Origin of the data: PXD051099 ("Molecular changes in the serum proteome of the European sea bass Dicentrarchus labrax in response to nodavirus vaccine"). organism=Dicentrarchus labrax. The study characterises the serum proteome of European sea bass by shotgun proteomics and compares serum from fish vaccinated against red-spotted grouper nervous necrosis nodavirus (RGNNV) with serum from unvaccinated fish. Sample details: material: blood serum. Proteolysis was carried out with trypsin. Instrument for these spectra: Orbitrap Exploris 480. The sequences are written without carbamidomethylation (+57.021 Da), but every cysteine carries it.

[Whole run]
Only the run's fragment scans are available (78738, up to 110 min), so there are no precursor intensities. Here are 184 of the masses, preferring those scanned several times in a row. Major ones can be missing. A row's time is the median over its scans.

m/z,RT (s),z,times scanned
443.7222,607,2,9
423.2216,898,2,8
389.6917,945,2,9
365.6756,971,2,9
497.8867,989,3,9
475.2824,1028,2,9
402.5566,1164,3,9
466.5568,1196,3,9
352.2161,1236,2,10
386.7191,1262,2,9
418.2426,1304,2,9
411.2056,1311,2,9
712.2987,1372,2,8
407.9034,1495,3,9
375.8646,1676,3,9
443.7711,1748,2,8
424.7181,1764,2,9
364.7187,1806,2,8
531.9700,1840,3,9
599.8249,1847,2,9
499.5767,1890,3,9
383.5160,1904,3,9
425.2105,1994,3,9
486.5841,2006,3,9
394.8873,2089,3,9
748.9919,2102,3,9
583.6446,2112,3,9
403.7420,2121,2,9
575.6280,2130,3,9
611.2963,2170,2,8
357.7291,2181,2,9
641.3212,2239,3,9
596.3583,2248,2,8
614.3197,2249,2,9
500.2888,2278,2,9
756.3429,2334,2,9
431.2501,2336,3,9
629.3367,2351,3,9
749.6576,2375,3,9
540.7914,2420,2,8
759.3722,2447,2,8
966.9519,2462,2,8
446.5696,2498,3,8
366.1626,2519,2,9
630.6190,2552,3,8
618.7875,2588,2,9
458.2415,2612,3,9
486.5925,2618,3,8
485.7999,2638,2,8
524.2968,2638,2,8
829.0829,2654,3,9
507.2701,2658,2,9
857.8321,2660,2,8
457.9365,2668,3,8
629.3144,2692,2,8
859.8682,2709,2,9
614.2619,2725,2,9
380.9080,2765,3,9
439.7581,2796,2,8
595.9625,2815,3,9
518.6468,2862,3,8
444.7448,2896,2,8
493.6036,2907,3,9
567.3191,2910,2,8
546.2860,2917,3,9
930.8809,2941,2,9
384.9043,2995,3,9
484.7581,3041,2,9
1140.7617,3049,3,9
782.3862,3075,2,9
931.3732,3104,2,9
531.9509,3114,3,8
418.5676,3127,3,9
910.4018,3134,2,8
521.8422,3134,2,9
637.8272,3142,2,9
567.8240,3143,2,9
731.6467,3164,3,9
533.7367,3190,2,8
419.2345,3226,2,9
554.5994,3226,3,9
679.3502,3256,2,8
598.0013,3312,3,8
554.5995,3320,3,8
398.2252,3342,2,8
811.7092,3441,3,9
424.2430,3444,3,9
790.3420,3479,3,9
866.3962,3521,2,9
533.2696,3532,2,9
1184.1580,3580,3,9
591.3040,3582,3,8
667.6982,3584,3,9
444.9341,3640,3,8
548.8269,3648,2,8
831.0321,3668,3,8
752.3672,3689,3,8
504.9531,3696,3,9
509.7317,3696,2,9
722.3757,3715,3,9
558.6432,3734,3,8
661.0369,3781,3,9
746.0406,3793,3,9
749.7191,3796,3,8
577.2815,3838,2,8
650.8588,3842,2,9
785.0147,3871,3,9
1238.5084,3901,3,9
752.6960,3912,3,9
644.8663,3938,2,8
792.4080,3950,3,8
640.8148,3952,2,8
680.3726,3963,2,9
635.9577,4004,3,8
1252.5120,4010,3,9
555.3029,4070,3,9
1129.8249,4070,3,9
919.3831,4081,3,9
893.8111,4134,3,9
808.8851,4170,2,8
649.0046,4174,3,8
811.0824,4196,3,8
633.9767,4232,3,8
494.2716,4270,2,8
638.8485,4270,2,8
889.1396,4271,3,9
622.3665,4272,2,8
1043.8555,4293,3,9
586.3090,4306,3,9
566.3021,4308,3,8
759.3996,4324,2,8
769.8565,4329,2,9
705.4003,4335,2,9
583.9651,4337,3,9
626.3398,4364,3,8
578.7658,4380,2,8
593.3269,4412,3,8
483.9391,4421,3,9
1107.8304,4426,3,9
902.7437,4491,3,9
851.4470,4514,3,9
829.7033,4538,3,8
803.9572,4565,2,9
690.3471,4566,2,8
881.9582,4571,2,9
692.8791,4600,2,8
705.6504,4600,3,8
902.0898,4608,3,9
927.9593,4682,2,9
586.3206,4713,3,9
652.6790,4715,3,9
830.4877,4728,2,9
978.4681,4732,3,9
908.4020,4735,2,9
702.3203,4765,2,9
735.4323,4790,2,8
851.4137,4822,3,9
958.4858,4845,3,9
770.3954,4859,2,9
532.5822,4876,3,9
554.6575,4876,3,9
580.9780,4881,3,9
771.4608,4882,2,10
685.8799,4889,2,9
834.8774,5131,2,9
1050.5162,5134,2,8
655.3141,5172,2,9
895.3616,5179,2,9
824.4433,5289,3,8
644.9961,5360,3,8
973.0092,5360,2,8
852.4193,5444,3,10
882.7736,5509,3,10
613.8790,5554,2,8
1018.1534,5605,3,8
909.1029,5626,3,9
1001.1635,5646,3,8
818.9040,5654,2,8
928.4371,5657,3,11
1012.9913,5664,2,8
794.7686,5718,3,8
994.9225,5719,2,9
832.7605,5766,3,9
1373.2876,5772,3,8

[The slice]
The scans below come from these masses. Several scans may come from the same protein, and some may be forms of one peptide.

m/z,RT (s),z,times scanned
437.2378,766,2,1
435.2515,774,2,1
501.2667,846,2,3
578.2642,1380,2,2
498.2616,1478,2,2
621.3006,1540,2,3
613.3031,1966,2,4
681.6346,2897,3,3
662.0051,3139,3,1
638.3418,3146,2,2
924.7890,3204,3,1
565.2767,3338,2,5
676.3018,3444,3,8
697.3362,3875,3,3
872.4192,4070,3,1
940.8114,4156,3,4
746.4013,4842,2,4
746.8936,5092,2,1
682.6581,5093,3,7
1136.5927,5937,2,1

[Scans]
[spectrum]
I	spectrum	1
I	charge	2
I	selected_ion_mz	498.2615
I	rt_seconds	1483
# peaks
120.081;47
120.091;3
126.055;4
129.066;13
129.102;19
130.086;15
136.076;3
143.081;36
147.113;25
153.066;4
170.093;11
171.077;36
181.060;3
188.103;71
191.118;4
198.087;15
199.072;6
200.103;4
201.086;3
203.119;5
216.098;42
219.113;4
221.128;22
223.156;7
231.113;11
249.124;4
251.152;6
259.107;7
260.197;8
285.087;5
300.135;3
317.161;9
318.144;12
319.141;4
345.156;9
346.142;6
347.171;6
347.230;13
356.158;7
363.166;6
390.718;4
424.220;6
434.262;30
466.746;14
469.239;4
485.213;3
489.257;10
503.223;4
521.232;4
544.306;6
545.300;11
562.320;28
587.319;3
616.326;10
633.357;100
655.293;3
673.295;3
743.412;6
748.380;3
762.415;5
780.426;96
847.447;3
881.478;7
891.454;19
Assigned peaks:
147.11  y_1 +K
260.20  y_2 +I
347.23  y_3 +S
434.26  y_4 +S
562.32  y_5 +Q
633.36  y_6 +A
780.43  y_7 +F
390.72  y_7^2+
881.48  y_8 +T
216.10  b_2 +NT
363.17  b_3 +F
129.10  y_1-H2O
130.09  y_1-NH3
544.31  y_5-H2O
545.30  y_5-NH3
616.33  y_6-NH3
762.42  y_7-H2O
198.09  b_2-H2O
199.07  b_2-NH3
345.16  b_3-H2O
346.14  b_3-NH3
188.10  a_2
489.26  precursor-H2O^2+
191.12  int FA-CO
200.10  int AQ
219.11  int FA
221.13  int TF-CO
231.11  int TF-H2O
249.12  int TF
347.17  int FAQ
120.08  immonium F
ID: NTFAQSSIK (0.99)
Source protein: chitinase (A0A8C4EXT0)

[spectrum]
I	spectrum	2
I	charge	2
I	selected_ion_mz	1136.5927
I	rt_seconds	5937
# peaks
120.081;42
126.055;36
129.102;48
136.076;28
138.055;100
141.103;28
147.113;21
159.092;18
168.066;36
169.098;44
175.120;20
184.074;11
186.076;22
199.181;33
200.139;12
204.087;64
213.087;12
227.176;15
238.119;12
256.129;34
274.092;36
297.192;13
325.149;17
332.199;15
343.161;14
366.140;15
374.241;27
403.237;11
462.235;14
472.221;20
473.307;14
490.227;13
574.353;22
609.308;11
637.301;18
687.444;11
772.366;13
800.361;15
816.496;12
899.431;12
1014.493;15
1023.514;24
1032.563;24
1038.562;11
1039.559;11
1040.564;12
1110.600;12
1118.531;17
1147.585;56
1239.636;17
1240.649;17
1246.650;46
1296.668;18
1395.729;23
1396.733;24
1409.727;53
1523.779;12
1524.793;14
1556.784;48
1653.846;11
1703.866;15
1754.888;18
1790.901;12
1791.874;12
Assigned peaks:
147.11  y_1 +K
374.24  y_3 +NI
473.31  y_4 +V
574.35  y_5 +T
687.44  y_6 +L
816.50  y_7 +E
1032.56  y_9 +SE
1147.59  y_10 +D
1246.65  y_11 +V
1409.73  y_12 +Y
1556.78  y_13 +F
1703.87  y_14 +F
1790.90  y_15 +S
1023.51  y_18^2+ +PAS
227.18  b_2 +LI
1240.65  b_11
129.10  y_1-H2O
1014.49  y_18-H2O^2+
199.18  a_2
238.12  int PAS-H2O
256.13  int PAS
343.16  int PASS
637.30  int PASSFF
120.08  immonium F
136.08  immonium Y
ID: LIPASSFFYVDSEELTVNIK (0.75)

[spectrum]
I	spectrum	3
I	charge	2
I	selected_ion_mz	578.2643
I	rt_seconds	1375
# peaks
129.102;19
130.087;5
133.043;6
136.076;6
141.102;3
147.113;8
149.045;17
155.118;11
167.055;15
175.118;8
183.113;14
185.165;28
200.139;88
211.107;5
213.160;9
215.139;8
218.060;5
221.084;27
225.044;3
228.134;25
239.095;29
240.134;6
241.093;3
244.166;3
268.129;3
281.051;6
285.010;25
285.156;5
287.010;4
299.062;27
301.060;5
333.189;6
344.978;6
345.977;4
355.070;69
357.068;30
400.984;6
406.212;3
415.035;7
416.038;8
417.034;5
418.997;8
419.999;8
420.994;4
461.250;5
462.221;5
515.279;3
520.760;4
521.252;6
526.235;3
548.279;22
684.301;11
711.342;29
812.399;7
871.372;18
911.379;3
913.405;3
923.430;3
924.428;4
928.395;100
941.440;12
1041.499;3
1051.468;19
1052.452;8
Assigned peaks:
175.12  y_1 +R
333.19  y_3 +AS
461.25  y_4 +Q
548.28  y_5 +S
711.34  y_6 +Y
871.37  y_7 +C
928.40  y_8 +G
228.13  b_2 +NL
285.16  b_3 +G
911.38  y_8-NH3
211.11  b_2-NH3
268.13  b_3-NH3
200.14  a_2
133.04  immonium C(cam)
136.08  immonium Y
ID: NLGCYSQASR (0.75)

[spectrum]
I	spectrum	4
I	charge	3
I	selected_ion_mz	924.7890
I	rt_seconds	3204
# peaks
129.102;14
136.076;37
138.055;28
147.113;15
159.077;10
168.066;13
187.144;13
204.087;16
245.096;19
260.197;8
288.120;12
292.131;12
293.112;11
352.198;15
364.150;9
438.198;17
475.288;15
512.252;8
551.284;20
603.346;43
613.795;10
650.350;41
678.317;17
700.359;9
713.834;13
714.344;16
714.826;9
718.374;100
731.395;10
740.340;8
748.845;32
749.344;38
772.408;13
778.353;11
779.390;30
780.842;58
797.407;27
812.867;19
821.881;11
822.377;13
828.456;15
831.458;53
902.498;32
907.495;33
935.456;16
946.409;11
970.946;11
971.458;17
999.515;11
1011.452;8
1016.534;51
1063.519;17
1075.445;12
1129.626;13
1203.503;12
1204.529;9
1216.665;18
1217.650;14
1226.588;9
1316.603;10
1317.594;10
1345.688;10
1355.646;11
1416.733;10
Assigned peaks:
147.11  y_1 +K
946.41  b_10
1355.65  b_14
129.10  y_1-H2O
700.36  y_13-H2O^2+
136.08  immonium Y
ID: EDVGTTTNGALAPQAQPAVPLQYGDMK (0.30)
Source protein: non-specific serine/threonine protein kinase (A0A8C4DJT3), if the peptide is right
Further peaks fit a co-eluting peptide: TGEPM[Oxidation]LQESM[Oxidation]AEFSMK [z=2] - b_2 159.08, b_3 288.12, y_4 512.25, y_9 1075.45, y_10 1203.50

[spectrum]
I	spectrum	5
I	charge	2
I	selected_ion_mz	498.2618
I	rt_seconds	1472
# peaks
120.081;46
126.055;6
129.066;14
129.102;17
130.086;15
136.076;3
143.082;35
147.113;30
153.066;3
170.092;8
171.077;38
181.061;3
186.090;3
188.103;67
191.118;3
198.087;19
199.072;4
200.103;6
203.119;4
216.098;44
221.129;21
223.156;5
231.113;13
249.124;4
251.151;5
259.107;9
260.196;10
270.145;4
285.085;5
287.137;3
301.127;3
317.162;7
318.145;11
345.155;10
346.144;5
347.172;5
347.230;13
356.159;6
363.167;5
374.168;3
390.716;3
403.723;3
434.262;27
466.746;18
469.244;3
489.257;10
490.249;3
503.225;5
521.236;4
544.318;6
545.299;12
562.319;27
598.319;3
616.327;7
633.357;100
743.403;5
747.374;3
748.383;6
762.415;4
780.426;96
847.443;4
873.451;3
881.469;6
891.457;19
Same precursor as scan 1 and at about the same time. The peaks in common include scan 1's y_2, y_3, y_4, y_5, y_6, y_7, y_7^2+ and y_8.
Assigned peaks:
147.11  y_1 +K
260.20  y_2 +I
347.23  y_3 +S
434.26  y_4 +S
562.32  y_5 +Q
633.36  y_6 +A
780.43  y_7 +F
390.72  y_7^2+
881.47  y_8 +T
216.10  b_2 +NT
363.17  b_3 +F
129.10  y_1-H2O
130.09  y_1-NH3
545.30  y_5-NH3
616.33  y_6-NH3
762.42  y_7-H2O
198.09  b_2-H2O
199.07  b_2-NH3
345.16  b_3-H2O
346.14  b_3-NH3
188.10  a_2
489.26  precursor-H2O^2+
200.10  int AQ
221.13  int TF-CO
231.11  int TF-H2O
249.12  int TF
287.14  int AQS
347.17  int FAQ
374.17  int AQSS
120.08  immonium F
ID: NTFAQSSIK (0.99)
Source protein: chitinase (A0A8C4EXT0)

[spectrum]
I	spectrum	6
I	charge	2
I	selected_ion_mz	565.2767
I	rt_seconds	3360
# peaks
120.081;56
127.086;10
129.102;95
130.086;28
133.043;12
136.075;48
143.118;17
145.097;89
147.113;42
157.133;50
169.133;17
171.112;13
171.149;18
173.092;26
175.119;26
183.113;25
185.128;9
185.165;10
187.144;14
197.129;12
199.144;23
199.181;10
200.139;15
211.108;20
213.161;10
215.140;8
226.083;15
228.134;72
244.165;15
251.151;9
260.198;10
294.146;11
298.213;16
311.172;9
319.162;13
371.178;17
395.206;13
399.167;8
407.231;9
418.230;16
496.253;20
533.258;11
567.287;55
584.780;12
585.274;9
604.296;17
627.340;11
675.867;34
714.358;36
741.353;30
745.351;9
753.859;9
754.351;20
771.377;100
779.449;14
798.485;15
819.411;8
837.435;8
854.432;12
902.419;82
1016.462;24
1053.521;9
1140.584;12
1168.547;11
Assigned peaks:
175.12  y_1 +R
395.21  y_3 +YG
496.25  y_4 +T
567.29  y_5 +A
714.36  y_6 +F
771.38  y_7 +G
902.42  y_8 +M
1016.46  y_9 +N
228.13  b_2 +LN
754.35  y_7-NH3
211.11  b_2-NH3
399.17  b_4-NH3
200.14  a_2
120.08  immonium F
136.08  immonium Y
ID: LNMGFATYGR (0.99)
Source protein: chitinase (A0A8C4EXT0)

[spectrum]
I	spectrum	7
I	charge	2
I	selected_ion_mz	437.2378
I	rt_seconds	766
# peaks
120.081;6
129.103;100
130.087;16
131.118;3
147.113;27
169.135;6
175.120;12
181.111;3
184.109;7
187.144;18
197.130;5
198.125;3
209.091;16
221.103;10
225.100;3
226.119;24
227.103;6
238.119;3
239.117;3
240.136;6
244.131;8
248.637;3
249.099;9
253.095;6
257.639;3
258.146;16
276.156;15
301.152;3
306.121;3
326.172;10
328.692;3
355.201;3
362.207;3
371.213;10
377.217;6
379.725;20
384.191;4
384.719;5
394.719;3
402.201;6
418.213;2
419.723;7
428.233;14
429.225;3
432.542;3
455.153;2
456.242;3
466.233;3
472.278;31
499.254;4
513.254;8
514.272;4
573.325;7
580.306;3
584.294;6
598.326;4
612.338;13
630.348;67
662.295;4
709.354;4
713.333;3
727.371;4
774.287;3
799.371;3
Assigned peaks:
147.11  y_1 +K
276.16  y_2 +E
472.28  y_4 +PV
573.33  y_5 +T
630.35  y_6 +G
379.73  y_7^2+ +K
244.13  b_2 +DK
301.15  b_3 +G
402.20  b_4 +T
499.25  b_5 +P
598.33  b_6 +V
727.37  b_7 +E
129.10  y_1-H2O
130.09  y_1-NH3
258.15  y_2-H2O
612.34  y_6-H2O
371.21  y_7-NH3^2+
226.12  b_2-H2O
227.10  b_2-NH3
384.19  b_4-H2O
580.31  b_6-H2O
709.35  b_7-H2O
428.23  precursor-H2O^2+
169.14  int PV-CO
197.13  int PV
326.17  int PVE
355.20  int GTPV
ID: DKGTPVEK (0.99)
Source protein: chitinase (A0A8C4EXT0)

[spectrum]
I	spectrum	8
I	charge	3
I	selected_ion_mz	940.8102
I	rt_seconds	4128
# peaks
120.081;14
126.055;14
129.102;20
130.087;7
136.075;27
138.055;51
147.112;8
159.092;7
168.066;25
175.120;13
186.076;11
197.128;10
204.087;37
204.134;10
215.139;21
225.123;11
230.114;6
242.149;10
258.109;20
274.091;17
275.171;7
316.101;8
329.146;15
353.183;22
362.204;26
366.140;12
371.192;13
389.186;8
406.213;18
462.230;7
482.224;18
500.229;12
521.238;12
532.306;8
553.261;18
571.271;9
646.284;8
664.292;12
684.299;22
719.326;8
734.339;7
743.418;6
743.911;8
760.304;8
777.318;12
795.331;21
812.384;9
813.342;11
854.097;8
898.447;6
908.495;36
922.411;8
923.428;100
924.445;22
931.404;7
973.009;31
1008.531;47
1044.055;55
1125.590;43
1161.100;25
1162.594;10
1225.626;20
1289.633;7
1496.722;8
Assigned peaks:
147.11  y_1 +K
204.13  y_2 +G
275.17  y_3 +A
362.20  y_4 +S
532.31  y_6 +AV
743.42  y_15^2+
908.50  y_19^2+
973.01  y_20^2+ +E
1008.53  y_21^2+ +A
1044.06  y_22^2+ +A
1125.59  y_23^2+ +Y
1161.10  y_24^2+ +A
1225.63  y_25^2+ +E
1289.63  y_26^2+ +Q
371.19  b_3 +ELQ
500.23  b_4 +E
571.27  b_5 +A
734.34  b_6 +Y
129.10  y_1-H2O
130.09  y_1-NH3
225.12  b_2-H2O
353.18  b_3-H2O
482.22  b_4-H2O
553.26  b_5-H2O
215.14  a_2
230.11  int GTA
242.15  int LQ
258.11  int QE
329.15  int QEA
136.08  immonium Y
ID: ELQEAYAAEGTATGRPQLMLSAAVSAGK (0.99)
Source protein: chitinase (A0A8C4EXT0)

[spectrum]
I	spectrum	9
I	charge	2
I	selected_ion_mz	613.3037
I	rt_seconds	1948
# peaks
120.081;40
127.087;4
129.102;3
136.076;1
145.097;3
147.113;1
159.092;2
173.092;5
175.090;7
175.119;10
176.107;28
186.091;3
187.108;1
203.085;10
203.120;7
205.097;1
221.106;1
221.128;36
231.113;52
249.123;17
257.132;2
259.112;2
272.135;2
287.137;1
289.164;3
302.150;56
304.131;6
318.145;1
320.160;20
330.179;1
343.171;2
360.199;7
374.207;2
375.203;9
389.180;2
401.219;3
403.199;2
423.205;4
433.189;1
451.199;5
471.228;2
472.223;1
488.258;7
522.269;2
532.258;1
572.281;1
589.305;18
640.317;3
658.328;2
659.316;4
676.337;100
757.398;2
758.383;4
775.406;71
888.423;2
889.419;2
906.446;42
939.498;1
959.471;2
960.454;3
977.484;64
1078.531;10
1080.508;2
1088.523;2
Assigned peaks:
175.12  y_1 +R
289.16  y_2 +N
360.20  y_3 +A
488.26  y_4 +Q
589.31  y_5 +T
676.34  y_6 +S
775.41  y_7 +V
906.45  y_8 +M
977.48  y_9 +A
1078.53  y_10 +T
249.12  b_2 +FT
320.16  b_3 +A
451.20  b_4 +M
272.14  y_2-NH3
343.17  y_3-NH3
471.23  y_4-NH3
572.28  y_5-NH3
658.33  y_6-H2O
659.32  y_6-NH3
757.40  y_7-H2O
758.38  y_7-NH3
889.42  y_8-NH3
959.47  y_9-H2O
960.45  y_9-NH3
231.11  b_2-H2O
302.15  b_3-H2O
433.19  b_4-H2O
532.26  b_5-H2O
221.13  a_2
423.21  a_4
145.10  int TA-CO
173.09  int TA
175.09  int AM-CO
187.11  int VS
203.09  int AM
304.13  int TAM
318.15  int MVS
403.20  int TAMV
120.08  immonium F
ID: FTAMVSTQANR (0.99)
Source protein: chitinase (A0A8C4EXT0)

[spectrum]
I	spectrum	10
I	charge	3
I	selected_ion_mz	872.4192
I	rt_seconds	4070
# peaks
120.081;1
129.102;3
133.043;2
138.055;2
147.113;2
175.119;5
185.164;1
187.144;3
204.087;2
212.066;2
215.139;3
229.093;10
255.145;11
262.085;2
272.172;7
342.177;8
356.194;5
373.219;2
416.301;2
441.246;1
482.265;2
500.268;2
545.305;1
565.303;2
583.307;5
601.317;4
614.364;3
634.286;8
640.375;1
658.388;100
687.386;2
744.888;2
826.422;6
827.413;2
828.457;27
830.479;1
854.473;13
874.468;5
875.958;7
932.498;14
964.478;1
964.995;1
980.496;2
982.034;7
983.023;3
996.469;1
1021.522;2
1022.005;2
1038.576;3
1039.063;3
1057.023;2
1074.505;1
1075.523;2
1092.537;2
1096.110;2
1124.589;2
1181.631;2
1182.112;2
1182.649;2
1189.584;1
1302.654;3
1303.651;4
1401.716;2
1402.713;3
Assigned peaks: nothing assigned
ID: no reliable match

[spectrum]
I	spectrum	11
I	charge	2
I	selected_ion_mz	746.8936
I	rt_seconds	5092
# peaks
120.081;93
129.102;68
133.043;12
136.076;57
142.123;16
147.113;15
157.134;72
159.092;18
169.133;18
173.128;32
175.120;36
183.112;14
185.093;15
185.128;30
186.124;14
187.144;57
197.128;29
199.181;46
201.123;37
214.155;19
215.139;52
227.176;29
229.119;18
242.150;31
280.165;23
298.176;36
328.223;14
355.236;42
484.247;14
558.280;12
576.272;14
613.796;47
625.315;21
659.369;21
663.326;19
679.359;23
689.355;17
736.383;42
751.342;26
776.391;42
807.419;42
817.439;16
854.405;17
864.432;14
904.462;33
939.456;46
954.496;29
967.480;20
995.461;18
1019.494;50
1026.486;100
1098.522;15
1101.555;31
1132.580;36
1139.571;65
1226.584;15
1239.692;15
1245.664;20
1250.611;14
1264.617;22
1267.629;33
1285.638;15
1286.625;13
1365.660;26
Assigned peaks:
147.11  y_1 +K
995.46  y_9
215.14  b_2 +TL
328.22  b_3 +L
129.10  y_1-H2O
197.13  b_2-H2O
187.14  a_2
120.08  immonium F
159.09  immonium W
ID: TLLAVGGWNFGTQ[Deamidated]K (0.20); or TLLAVGGWN[Deamidated]FGTQK (0.15)
Source protein: chitinase (A0A8C4EXT0), if the peptide is right

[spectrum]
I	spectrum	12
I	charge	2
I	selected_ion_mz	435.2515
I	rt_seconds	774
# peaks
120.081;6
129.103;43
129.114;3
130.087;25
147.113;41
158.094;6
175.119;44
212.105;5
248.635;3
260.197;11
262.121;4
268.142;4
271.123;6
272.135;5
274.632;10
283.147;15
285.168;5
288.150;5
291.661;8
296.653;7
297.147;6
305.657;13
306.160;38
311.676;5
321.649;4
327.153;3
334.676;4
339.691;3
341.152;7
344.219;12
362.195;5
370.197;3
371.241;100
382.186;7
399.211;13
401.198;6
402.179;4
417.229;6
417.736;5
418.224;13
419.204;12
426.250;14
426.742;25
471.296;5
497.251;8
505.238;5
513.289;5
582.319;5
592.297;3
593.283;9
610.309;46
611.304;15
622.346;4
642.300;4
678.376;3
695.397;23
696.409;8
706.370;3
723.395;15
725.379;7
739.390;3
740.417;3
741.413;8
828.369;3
Assigned peaks:
147.11  y_1 +K
260.20  y_2 +L
471.30  y_4 +PN
285.17  b_2 +QR
399.21  b_3 +N
248.64  b_4^2+ +P
610.31  b_5 +N
305.66  b_5^2+
723.40  b_6 +L
362.20  b_6^2+
129.10  y_1-H2O
130.09  y_1-NH3
268.14  b_2-NH3
382.19  b_3-NH3
592.30  b_5-H2O
593.28  b_5-NH3
296.65  b_5-H2O^2+
297.15  b_5-NH3^2+
706.37  b_6-NH3
695.40  a_6
426.25  precursor-H2O^2+
426.74  precursor-NH3^2+
129.11  immonium R
ID: QRNPNLK (0.98)
Source protein: chitinase (A0A8C4EXT0)

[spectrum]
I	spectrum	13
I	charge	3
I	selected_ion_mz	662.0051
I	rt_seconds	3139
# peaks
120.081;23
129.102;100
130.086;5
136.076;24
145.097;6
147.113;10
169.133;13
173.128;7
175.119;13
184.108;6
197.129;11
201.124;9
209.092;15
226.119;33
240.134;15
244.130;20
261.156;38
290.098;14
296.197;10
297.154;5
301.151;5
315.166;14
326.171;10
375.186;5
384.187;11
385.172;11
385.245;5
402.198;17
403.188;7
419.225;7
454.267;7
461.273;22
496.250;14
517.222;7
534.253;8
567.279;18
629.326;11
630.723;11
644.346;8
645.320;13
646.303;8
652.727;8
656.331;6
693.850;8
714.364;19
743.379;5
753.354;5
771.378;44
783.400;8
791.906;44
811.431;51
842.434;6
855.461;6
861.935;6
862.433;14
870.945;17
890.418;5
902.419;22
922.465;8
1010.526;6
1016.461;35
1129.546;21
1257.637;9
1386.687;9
Compared with scan 6, this peptide measures about 854.45 Da heavier. Recurring here: scan 6's y_1, y_4, y_6, y_7, y_8 and y_9.
Assigned peaks:
175.12  y_1 +R
496.25  y_4 +TYG
714.36  y_6 +FA
771.38  y_7 +G
902.42  y_8 +M
1016.46  y_9 +N
1129.55  y_10 +L
1257.64  y_11 +K
629.33  y_11^2+
1386.69  y_12 +E
693.85  y_12^2+
743.38  y_13^2+ +V
791.91  y_14^2+ +P
842.43  y_15^2+ +T
870.95  y_16^2+ +G
244.13  b_2 +DK
301.15  b_3 +G
402.20  b_4 +T
855.46  b_8
783.40  y_14-NH3^2+
861.94  y_16-H2O^2+
862.43  y_16-NH3^2+
226.12  b_2-H2O
384.19  b_4-H2O
385.17  b_4-NH3
419.23  b_8-H2O^2+
656.33  precursor-NH3^3+
169.13  int PV-CO
197.13  int PV
326.17  int PVE
454.27  int PVEK
120.08  immonium F
136.08  immonium Y
ID: DKGTPVEKLNMGFATYGR (0.99)
Source protein: chitinase (A0A8C4EXT0)

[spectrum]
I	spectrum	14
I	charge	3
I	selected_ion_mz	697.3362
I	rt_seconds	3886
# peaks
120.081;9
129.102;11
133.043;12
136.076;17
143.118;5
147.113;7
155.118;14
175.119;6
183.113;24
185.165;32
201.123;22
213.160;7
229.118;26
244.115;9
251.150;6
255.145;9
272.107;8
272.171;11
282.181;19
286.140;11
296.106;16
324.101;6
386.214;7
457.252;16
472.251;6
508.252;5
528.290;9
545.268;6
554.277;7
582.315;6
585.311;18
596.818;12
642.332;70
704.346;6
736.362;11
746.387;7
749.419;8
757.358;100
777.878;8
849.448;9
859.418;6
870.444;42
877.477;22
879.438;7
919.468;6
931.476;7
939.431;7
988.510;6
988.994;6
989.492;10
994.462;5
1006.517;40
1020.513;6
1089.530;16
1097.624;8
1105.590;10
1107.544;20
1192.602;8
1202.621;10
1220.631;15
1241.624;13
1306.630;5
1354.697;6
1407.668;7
Assigned peaks:
147.11  y_1 +K
472.25  y_5
919.47  y_8 +QYR
1006.52  y_9 +S
1192.60  y_10 +W
1306.63  y_11 +N
1407.67  y_12 +T
704.35  y_12^2+
777.88  y_13^2+ +F
859.42  y_14^2+ +Y
939.43  y_15^2+ +C
213.16  b_2 +LV
129.10  y_1-H2O
988.51  y_9-H2O
989.49  y_9-NH3
185.17  a_2
120.08  immonium F
133.04  immonium C(cam)
136.08  immonium Y
ID: LVCYFTNWSQYRPGNGK (0.99)
Source protein: chitinase (A0A8C4EXT0)

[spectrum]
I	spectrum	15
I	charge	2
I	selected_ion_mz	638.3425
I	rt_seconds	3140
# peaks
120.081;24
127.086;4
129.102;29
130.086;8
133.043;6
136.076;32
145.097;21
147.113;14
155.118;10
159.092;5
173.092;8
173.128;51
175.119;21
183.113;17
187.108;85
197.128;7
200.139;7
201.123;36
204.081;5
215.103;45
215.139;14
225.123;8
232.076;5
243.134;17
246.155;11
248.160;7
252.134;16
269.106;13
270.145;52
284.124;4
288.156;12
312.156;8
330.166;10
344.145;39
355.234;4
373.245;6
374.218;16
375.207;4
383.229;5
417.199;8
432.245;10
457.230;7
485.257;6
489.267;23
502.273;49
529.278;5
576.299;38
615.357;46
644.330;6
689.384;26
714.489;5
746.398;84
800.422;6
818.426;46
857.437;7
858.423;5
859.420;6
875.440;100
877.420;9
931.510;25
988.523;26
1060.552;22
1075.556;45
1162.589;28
Assigned peaks:
147.11  y_1 +K
746.40  y_6
1075.56  y_9 +DTL
1162.59  y_10 +S
201.12  b_2 +LS
417.20  b_4 +DT
644.33  b_6 +LN
129.10  y_1-H2O
130.09  y_1-NH3
529.28  y_9-H2O^2+
183.11  b_2-H2O
173.13  a_2
288.16  a_3
312.16  int DTL-H2O
330.17  int DTL
ID: LSDTLNDLEKK (0.99)
Source protein: non-specific serine/threonine protein kinase (A0A8C4DJT3)

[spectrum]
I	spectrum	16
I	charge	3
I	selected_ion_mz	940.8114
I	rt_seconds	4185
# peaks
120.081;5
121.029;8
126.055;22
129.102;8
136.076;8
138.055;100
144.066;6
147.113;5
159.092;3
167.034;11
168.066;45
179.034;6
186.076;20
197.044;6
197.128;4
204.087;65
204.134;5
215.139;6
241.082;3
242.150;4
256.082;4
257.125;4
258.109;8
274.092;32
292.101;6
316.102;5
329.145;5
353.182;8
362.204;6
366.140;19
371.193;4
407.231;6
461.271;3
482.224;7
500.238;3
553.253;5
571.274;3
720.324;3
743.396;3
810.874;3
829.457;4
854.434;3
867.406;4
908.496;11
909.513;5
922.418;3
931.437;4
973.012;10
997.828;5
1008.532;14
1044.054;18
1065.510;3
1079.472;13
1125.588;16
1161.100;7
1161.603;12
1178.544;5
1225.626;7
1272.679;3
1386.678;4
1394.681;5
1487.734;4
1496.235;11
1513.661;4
The same precursor as scan 8. Recurring here: scan 8's y_4, y_19^2+, y_20^2+, y_21^2+, y_22^2+, y_23^2+, y_24^2+ and y_25^2+.
Assigned peaks:
147.11  y_1 +K
204.13  y_2 +G
362.20  y_4 +SA
461.27  y_5 +V
829.46  y_17^2+
908.50  y_19^2+ +GT
973.01  y_20^2+ +E
1008.53  y_21^2+ +A
1044.05  y_22^2+ +A
1125.59  y_23^2+ +Y
1161.10  y_24^2+ +A
1225.63  y_25^2+ +E
371.19  b_3 +ELQ
500.24  b_4 +E
571.27  b_5 +A
129.10  y_1-H2O
353.18  b_3-H2O
482.22  b_4-H2O
215.14  a_2
242.15  int AAV
258.11  int AEG
329.15  int QEA
136.08  immonium Y
1161.60  y_24^2+ M+1
ID: ELQEAYAAEGTATGRPQLMLSAAVSAGK (0.90)
Source protein: chitinase (A0A8C4EXT0)

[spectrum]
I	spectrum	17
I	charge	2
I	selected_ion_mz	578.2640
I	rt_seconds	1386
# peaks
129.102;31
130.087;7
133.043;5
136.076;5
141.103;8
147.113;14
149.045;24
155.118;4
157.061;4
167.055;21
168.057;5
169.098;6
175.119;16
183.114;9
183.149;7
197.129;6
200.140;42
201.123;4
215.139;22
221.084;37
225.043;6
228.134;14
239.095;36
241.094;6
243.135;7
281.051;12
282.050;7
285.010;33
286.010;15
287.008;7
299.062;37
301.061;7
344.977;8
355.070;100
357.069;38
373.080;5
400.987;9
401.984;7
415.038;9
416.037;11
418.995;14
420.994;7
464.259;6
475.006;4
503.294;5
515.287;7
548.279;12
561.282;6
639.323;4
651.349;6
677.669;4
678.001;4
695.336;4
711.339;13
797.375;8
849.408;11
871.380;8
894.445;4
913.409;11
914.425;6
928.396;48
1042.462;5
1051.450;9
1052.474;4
Assigned peaks:
175.12  y_1 +R
548.28  y_5
711.34  y_6 +Y
871.38  y_7 +C
928.40  y_8 +G
228.13  b_2 +NL
200.14  a_2
133.04  immonium C(cam)
136.08  immonium Y
ID: NLGCYSQASR (0.75)

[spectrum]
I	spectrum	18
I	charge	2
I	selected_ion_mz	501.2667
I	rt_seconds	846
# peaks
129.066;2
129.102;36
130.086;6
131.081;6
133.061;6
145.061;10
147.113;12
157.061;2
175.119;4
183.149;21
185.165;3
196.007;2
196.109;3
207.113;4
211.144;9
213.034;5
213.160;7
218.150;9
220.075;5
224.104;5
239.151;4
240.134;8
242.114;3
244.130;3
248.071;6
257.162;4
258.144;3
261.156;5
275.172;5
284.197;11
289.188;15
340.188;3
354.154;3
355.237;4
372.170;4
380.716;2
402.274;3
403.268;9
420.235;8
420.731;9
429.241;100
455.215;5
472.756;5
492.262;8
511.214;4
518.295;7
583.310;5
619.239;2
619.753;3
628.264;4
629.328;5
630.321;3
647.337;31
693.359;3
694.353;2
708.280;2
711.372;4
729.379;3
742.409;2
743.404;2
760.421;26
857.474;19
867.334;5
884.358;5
Assigned peaks:
147.11  y_1 +K
275.17  y_2 +Q
403.27  y_3 +K
518.30  y_4 +D
647.34  y_5 +E
760.42  y_6 +L
380.72  y_6^2+
857.47  y_7 +P
429.24  y_7^2+
472.76  y_8^2+ +S
145.06  b_2 +GS
242.11  b_3 +P
129.10  y_1-H2O
130.09  y_1-NH3
257.16  y_2-H2O
258.14  y_2-NH3
629.33  y_5-H2O
742.41  y_6-H2O
420.24  y_7-H2O^2+
420.73  y_7-NH3^2+
224.10  b_3-H2O
492.26  precursor-H2O^2+
183.15  int PL-CO
211.14  int PL
244.13  int DK
340.19  int PLE
455.22  int PLED
583.31  int PLEDK
711.37  int PLEDKQ
ID: GSPLEDKQK (0.99)
Source protein: chitinase (A0A8C4EXT0)

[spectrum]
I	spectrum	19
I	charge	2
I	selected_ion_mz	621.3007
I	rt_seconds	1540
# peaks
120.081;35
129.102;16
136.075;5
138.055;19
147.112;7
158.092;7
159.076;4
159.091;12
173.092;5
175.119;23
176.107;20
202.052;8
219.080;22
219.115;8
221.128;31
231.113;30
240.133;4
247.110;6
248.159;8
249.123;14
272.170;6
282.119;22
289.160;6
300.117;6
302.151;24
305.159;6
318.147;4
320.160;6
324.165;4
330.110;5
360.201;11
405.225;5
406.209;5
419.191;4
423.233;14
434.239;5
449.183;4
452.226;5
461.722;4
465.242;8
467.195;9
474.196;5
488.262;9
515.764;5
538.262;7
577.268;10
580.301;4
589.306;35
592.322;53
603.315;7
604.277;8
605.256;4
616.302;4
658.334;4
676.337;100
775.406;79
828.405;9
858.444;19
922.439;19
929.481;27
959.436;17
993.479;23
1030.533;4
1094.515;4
Relative to scan 9, the neutral mass is about 15.99 Da heavier. Recurring here: that scan's b_3, y_1, y_2, y_3, y_4, y_5, y_6 and y_7. Moved by the same mass: scan 9's b_4 to 467.20, y_8 to 922.44, y_9 to 993.48.
Assigned peaks:
175.12  y_1 +R
289.16  y_2 +N
360.20  y_3 +A
488.26  y_4 +Q
589.31  y_5 +T
676.34  y_6 +S
775.41  y_7 +V
922.44  y_8 +M[Oxidation]
461.72  y_8^2+
993.48  y_9 +A
249.12  b_2 +FT
320.16  b_3 +A
467.20  b_4 +M[Oxidation]
158.09  y_1-NH3
858.44  y_8-CH4SO
929.48  y_9-CH4SO
1030.53  y_10-CH4SO
231.11  b_2-H2O
302.15  b_3-H2O
449.18  b_4-H2O
221.13  a_2
173.09  int TA
219.08  int AM[Oxidation]
219.12  int M[Oxidation]V-CO
247.11  int M[Oxidation]V
318.15  int AM[Oxidation]V
120.08  immonium F
ID: FTAM[Oxidation]VSTQANR (0.99)
Source protein: chitinase (A0A8C4EXT0)

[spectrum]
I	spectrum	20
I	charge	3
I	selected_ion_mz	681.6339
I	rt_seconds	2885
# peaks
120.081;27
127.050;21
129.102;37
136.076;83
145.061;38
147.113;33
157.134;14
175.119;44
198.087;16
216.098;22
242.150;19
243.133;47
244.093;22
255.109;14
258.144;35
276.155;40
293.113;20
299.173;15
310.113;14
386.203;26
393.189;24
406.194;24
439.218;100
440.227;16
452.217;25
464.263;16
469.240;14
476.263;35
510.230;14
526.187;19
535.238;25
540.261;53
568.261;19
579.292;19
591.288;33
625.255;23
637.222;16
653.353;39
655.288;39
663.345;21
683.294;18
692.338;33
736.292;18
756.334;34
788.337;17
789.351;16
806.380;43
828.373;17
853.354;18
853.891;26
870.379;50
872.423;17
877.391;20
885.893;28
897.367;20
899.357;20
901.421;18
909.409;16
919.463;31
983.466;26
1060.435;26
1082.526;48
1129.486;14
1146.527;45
Assigned peaks:
175.12  y_1 +R
393.19  y_3 +AM[Oxidation]
540.26  y_4 +F
655.29  y_5 +D
756.33  y_6 +T
870.38  y_7 +N
983.47  y_8 +L
1146.53  y_9 +Y
828.37  y_14^2+
885.89  y_15^2+ +D
145.06  b_2 +GS
897.37  b_9
1060.44  b_10 +Y
476.26  y_4-CH4SO
591.29  y_5-CH4SO
692.34  y_6-CH4SO
806.38  y_7-CH4SO
853.35  y_7-NH3
919.46  y_8-CH4SO
1082.53  y_9-CH4SO
853.89  y_15-CH4SO^2+
127.05  b_2-H2O
255.11  b_3-H2O
310.11  int GDH
120.08  immonium F
136.08  immonium Y
ID: GSQDTGDHVYLNTDFAM[Oxidation]R (0.99)
Source protein: chitinase (A0A8C4EXT0)

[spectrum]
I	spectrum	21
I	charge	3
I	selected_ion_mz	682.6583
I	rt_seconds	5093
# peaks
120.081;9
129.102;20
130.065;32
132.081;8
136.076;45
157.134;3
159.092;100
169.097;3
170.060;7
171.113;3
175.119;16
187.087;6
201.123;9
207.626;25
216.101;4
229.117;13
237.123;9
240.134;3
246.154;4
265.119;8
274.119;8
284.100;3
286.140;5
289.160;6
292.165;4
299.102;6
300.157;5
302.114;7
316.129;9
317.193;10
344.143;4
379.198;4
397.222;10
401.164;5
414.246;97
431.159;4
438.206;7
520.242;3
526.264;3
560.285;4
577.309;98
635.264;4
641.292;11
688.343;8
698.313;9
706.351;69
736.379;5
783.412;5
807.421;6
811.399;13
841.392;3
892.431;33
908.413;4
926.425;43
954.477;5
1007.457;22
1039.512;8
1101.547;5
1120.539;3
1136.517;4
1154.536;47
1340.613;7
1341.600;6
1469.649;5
Assigned peaks:
175.12  y_1 +R
246.15  y_2 +A
317.19  y_3 +A
414.25  y_4 +P
207.63  y_4^2+
577.31  y_5 +Y
289.16  y_5^2+
706.35  y_6 +E
892.43  y_7 +W
1007.46  y_8 +D
1120.54  y_9 +L
292.17  b_2 +KY
379.20  b_3 +S
526.26  b_4 +F
641.29  b_5 +D
698.31  b_6 +G
811.40  b_7 +L
926.43  b_8 +D
1039.51  b_9 +L
1154.54  b_10 +D
1340.61  b_11 +W
1469.65  b_12 +E
397.22  y_4-NH3
560.29  y_5-NH3
688.34  y_6-H2O
438.21  y_7-NH3^2+
908.41  b_8-H2O
1136.52  b_10-H2O
169.10  int PA
171.11  int GL
201.12  int LD-CO
229.12  int LD
240.13  int PAA
274.12  int DW-CO
286.14  int DGL
302.11  int DW
316.13  int WE
344.14  int DLD
401.16  int DGLD
431.16  int DWE
120.08  immonium F
136.08  immonium Y
159.09  immonium W
ID: KYSFDGLDLDWEYPAAR (0.99)
Source protein: chitinase (A0A8C4EXT0)

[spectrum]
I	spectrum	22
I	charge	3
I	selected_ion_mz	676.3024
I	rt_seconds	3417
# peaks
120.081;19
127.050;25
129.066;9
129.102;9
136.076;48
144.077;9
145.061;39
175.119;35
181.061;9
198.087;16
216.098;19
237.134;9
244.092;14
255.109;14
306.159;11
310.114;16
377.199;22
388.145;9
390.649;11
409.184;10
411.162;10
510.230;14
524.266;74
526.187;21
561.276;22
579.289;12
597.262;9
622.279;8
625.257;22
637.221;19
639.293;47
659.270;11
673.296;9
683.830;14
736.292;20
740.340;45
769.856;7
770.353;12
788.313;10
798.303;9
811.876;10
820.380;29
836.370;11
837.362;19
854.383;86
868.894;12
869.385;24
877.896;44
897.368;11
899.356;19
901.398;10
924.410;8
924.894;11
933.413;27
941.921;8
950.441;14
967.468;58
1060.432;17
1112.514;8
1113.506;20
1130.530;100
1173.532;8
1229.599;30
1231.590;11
Compared with scan 20, this peptide measures about 15.99 Da lighter. Recurring here: that scan's b_2, b_9, b_10 and y_1. Moved by the same mass: that scan's y_3 to 377.20, y_4 to 524.27, y_5 to 639.29, y_6 to 740.34, y_7 to 854.38.
Assigned peaks:
175.12  y_1 +R
306.16  y_2 +M
377.20  y_3 +A
524.27  y_4 +F
639.29  y_5 +D
740.34  y_6 +T
854.38  y_7 +N
967.47  y_8 +L
1130.53  y_9 +Y
1229.60  y_10 +V
683.83  y_11^2+ +H
769.86  y_13^2+ +GD
820.38  y_14^2+ +T
877.90  y_15^2+ +D
941.92  y_16^2+ +Q
145.06  b_2 +GS
388.15  b_4 +QD
798.30  b_8
897.37  b_9 +V
1060.43  b_10 +Y
836.37  y_7-H2O
837.36  y_7-NH3
950.44  y_8-NH3
1112.51  y_9-H2O
1113.51  y_9-NH3
868.89  y_15-H2O^2+
869.39  y_15-NH3^2+
933.41  y_16-NH3^2+
127.05  b_2-H2O
255.11  b_3-H2O
390.65  b_8-H2O^2+
198.09  int SQ-H2O
216.10  int SQ
237.13  int HV
244.09  int QD
310.11  int GDH
409.18  int GDHV
411.16  int TGDH
120.08  immonium F
136.08  immonium Y
770.35  y_13^2+ M+1
ID: GSQDTGDHVYLNTDFAMR (0.99)
Source protein: chitinase (A0A8C4EXT0)

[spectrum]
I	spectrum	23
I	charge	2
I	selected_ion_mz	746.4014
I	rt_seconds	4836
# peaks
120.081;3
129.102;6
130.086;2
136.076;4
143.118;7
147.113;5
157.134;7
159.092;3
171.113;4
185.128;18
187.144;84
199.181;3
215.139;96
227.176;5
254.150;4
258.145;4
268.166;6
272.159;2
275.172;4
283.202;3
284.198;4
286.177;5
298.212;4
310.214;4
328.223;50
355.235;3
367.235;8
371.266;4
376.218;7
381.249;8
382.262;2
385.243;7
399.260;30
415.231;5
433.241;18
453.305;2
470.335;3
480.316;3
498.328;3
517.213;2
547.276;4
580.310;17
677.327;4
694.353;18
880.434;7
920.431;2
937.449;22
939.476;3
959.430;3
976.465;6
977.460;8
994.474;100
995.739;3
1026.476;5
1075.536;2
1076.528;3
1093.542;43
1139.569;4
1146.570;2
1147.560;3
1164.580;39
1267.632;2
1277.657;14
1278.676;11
Assigned peaks:
147.11  y_1 +K
275.17  y_2 +Q
376.22  y_3 +T
433.24  y_4 +G
580.31  y_5 +F
694.35  y_6 +N
880.43  y_7 +W
937.45  y_8 +G
994.47  y_9 +G
1093.54  y_10 +V
547.28  y_10^2+
1164.58  y_11 +A
1277.66  y_12 +L
215.14  b_2 +TL
328.22  b_3 +L
399.26  b_4 +A
498.33  b_5 +V
129.10  y_1-H2O
130.09  y_1-NH3
258.15  y_2-NH3
415.23  y_4-H2O
677.33  y_6-NH3
920.43  y_8-NH3
976.47  y_9-H2O
1075.54  y_10-H2O
1146.57  y_11-H2O
1147.56  y_11-NH3
310.21  b_3-H2O
381.25  b_4-H2O
480.32  b_5-H2O
187.14  a_2
371.27  a_4
470.34  a_5
143.12  int AV-CO
157.13  int LA-CO
171.11  int AV
185.13  int LA
199.18  int LL-CO
227.18  int LL
284.20  int LAV
298.21  int LLA
120.08  immonium F
159.09  immonium W
ID: TLLAVGGWNFGTQK (0.99)
Source protein: chitinase (A0A8C4EXT0)

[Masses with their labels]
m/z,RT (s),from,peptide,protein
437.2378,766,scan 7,DKGTPVEK,chitinase (A0A8C4EXT0)
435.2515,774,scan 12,QRNPNLK,chitinase (A0A8C4EXT0)
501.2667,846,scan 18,GSPLEDKQK,chitinase (A0A8C4EXT0)
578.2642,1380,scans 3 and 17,NLGCYSQASR (uncertain),-
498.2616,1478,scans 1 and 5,NTFAQSSIK,chitinase (A0A8C4EXT0)
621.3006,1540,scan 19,FTAM[Oxidation]VSTQANR,chitinase (A0A8C4EXT0)
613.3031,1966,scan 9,FTAMVSTQANR,chitinase (A0A8C4EXT0)
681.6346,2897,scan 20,GSQDTGDHVYLNTDFAM[Oxidation]R,chitinase (A0A8C4EXT0)
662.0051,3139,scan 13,DKGTPVEKLNMGFATYGR,chitinase (A0A8C4EXT0)
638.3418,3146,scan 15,LSDTLNDLEKK,non-specific serine/threonine protein kinase (A0A8C4DJT3)
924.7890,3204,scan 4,EDVGTTTNGALAPQAQPAVPLQYGDMK (only a guess),"non-specific serine/threonine protein kinase (A0A8C4DJT3), if the peptide is right"
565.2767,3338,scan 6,LNMGFATYGR,chitinase (A0A8C4EXT0)
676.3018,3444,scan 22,GSQDTGDHVYLNTDFAMR,chitinase (A0A8C4EXT0)
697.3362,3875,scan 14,LVCYFTNWSQYRPGNGK,chitinase (A0A8C4EXT0)
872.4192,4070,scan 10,no label,-
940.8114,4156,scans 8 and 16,ELQEAYAAEGTATGRPQLMLSAAVSAGK,chitinase (A0A8C4EXT0)
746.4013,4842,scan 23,TLLAVGGWNFGTQK,chitinase (A0A8C4EXT0)
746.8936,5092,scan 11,TLLAVGGWNFGTQ[Deamidated]K (only a guess),"chitinase (A0A8C4EXT0), if the peptide is right"
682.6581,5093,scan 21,KYSFDGLDLDWEYPAAR,chitinase (A0A8C4EXT0)
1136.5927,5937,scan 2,LIPASSFFYVDSEELTVNIK (uncertain),-

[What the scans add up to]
- Scans 1, 5, 6, 7, 8, 9, 12, 13, 14, 16, 18, 19, 20, 21, 22 and 23: 12 peptides of chitinase (A0A8C4EXT0). These scans cover residues 23-39, 85-125, 129-154, 161-188, 231-248 and 252-269 of its 480 residues. Scan 11 may belong here too.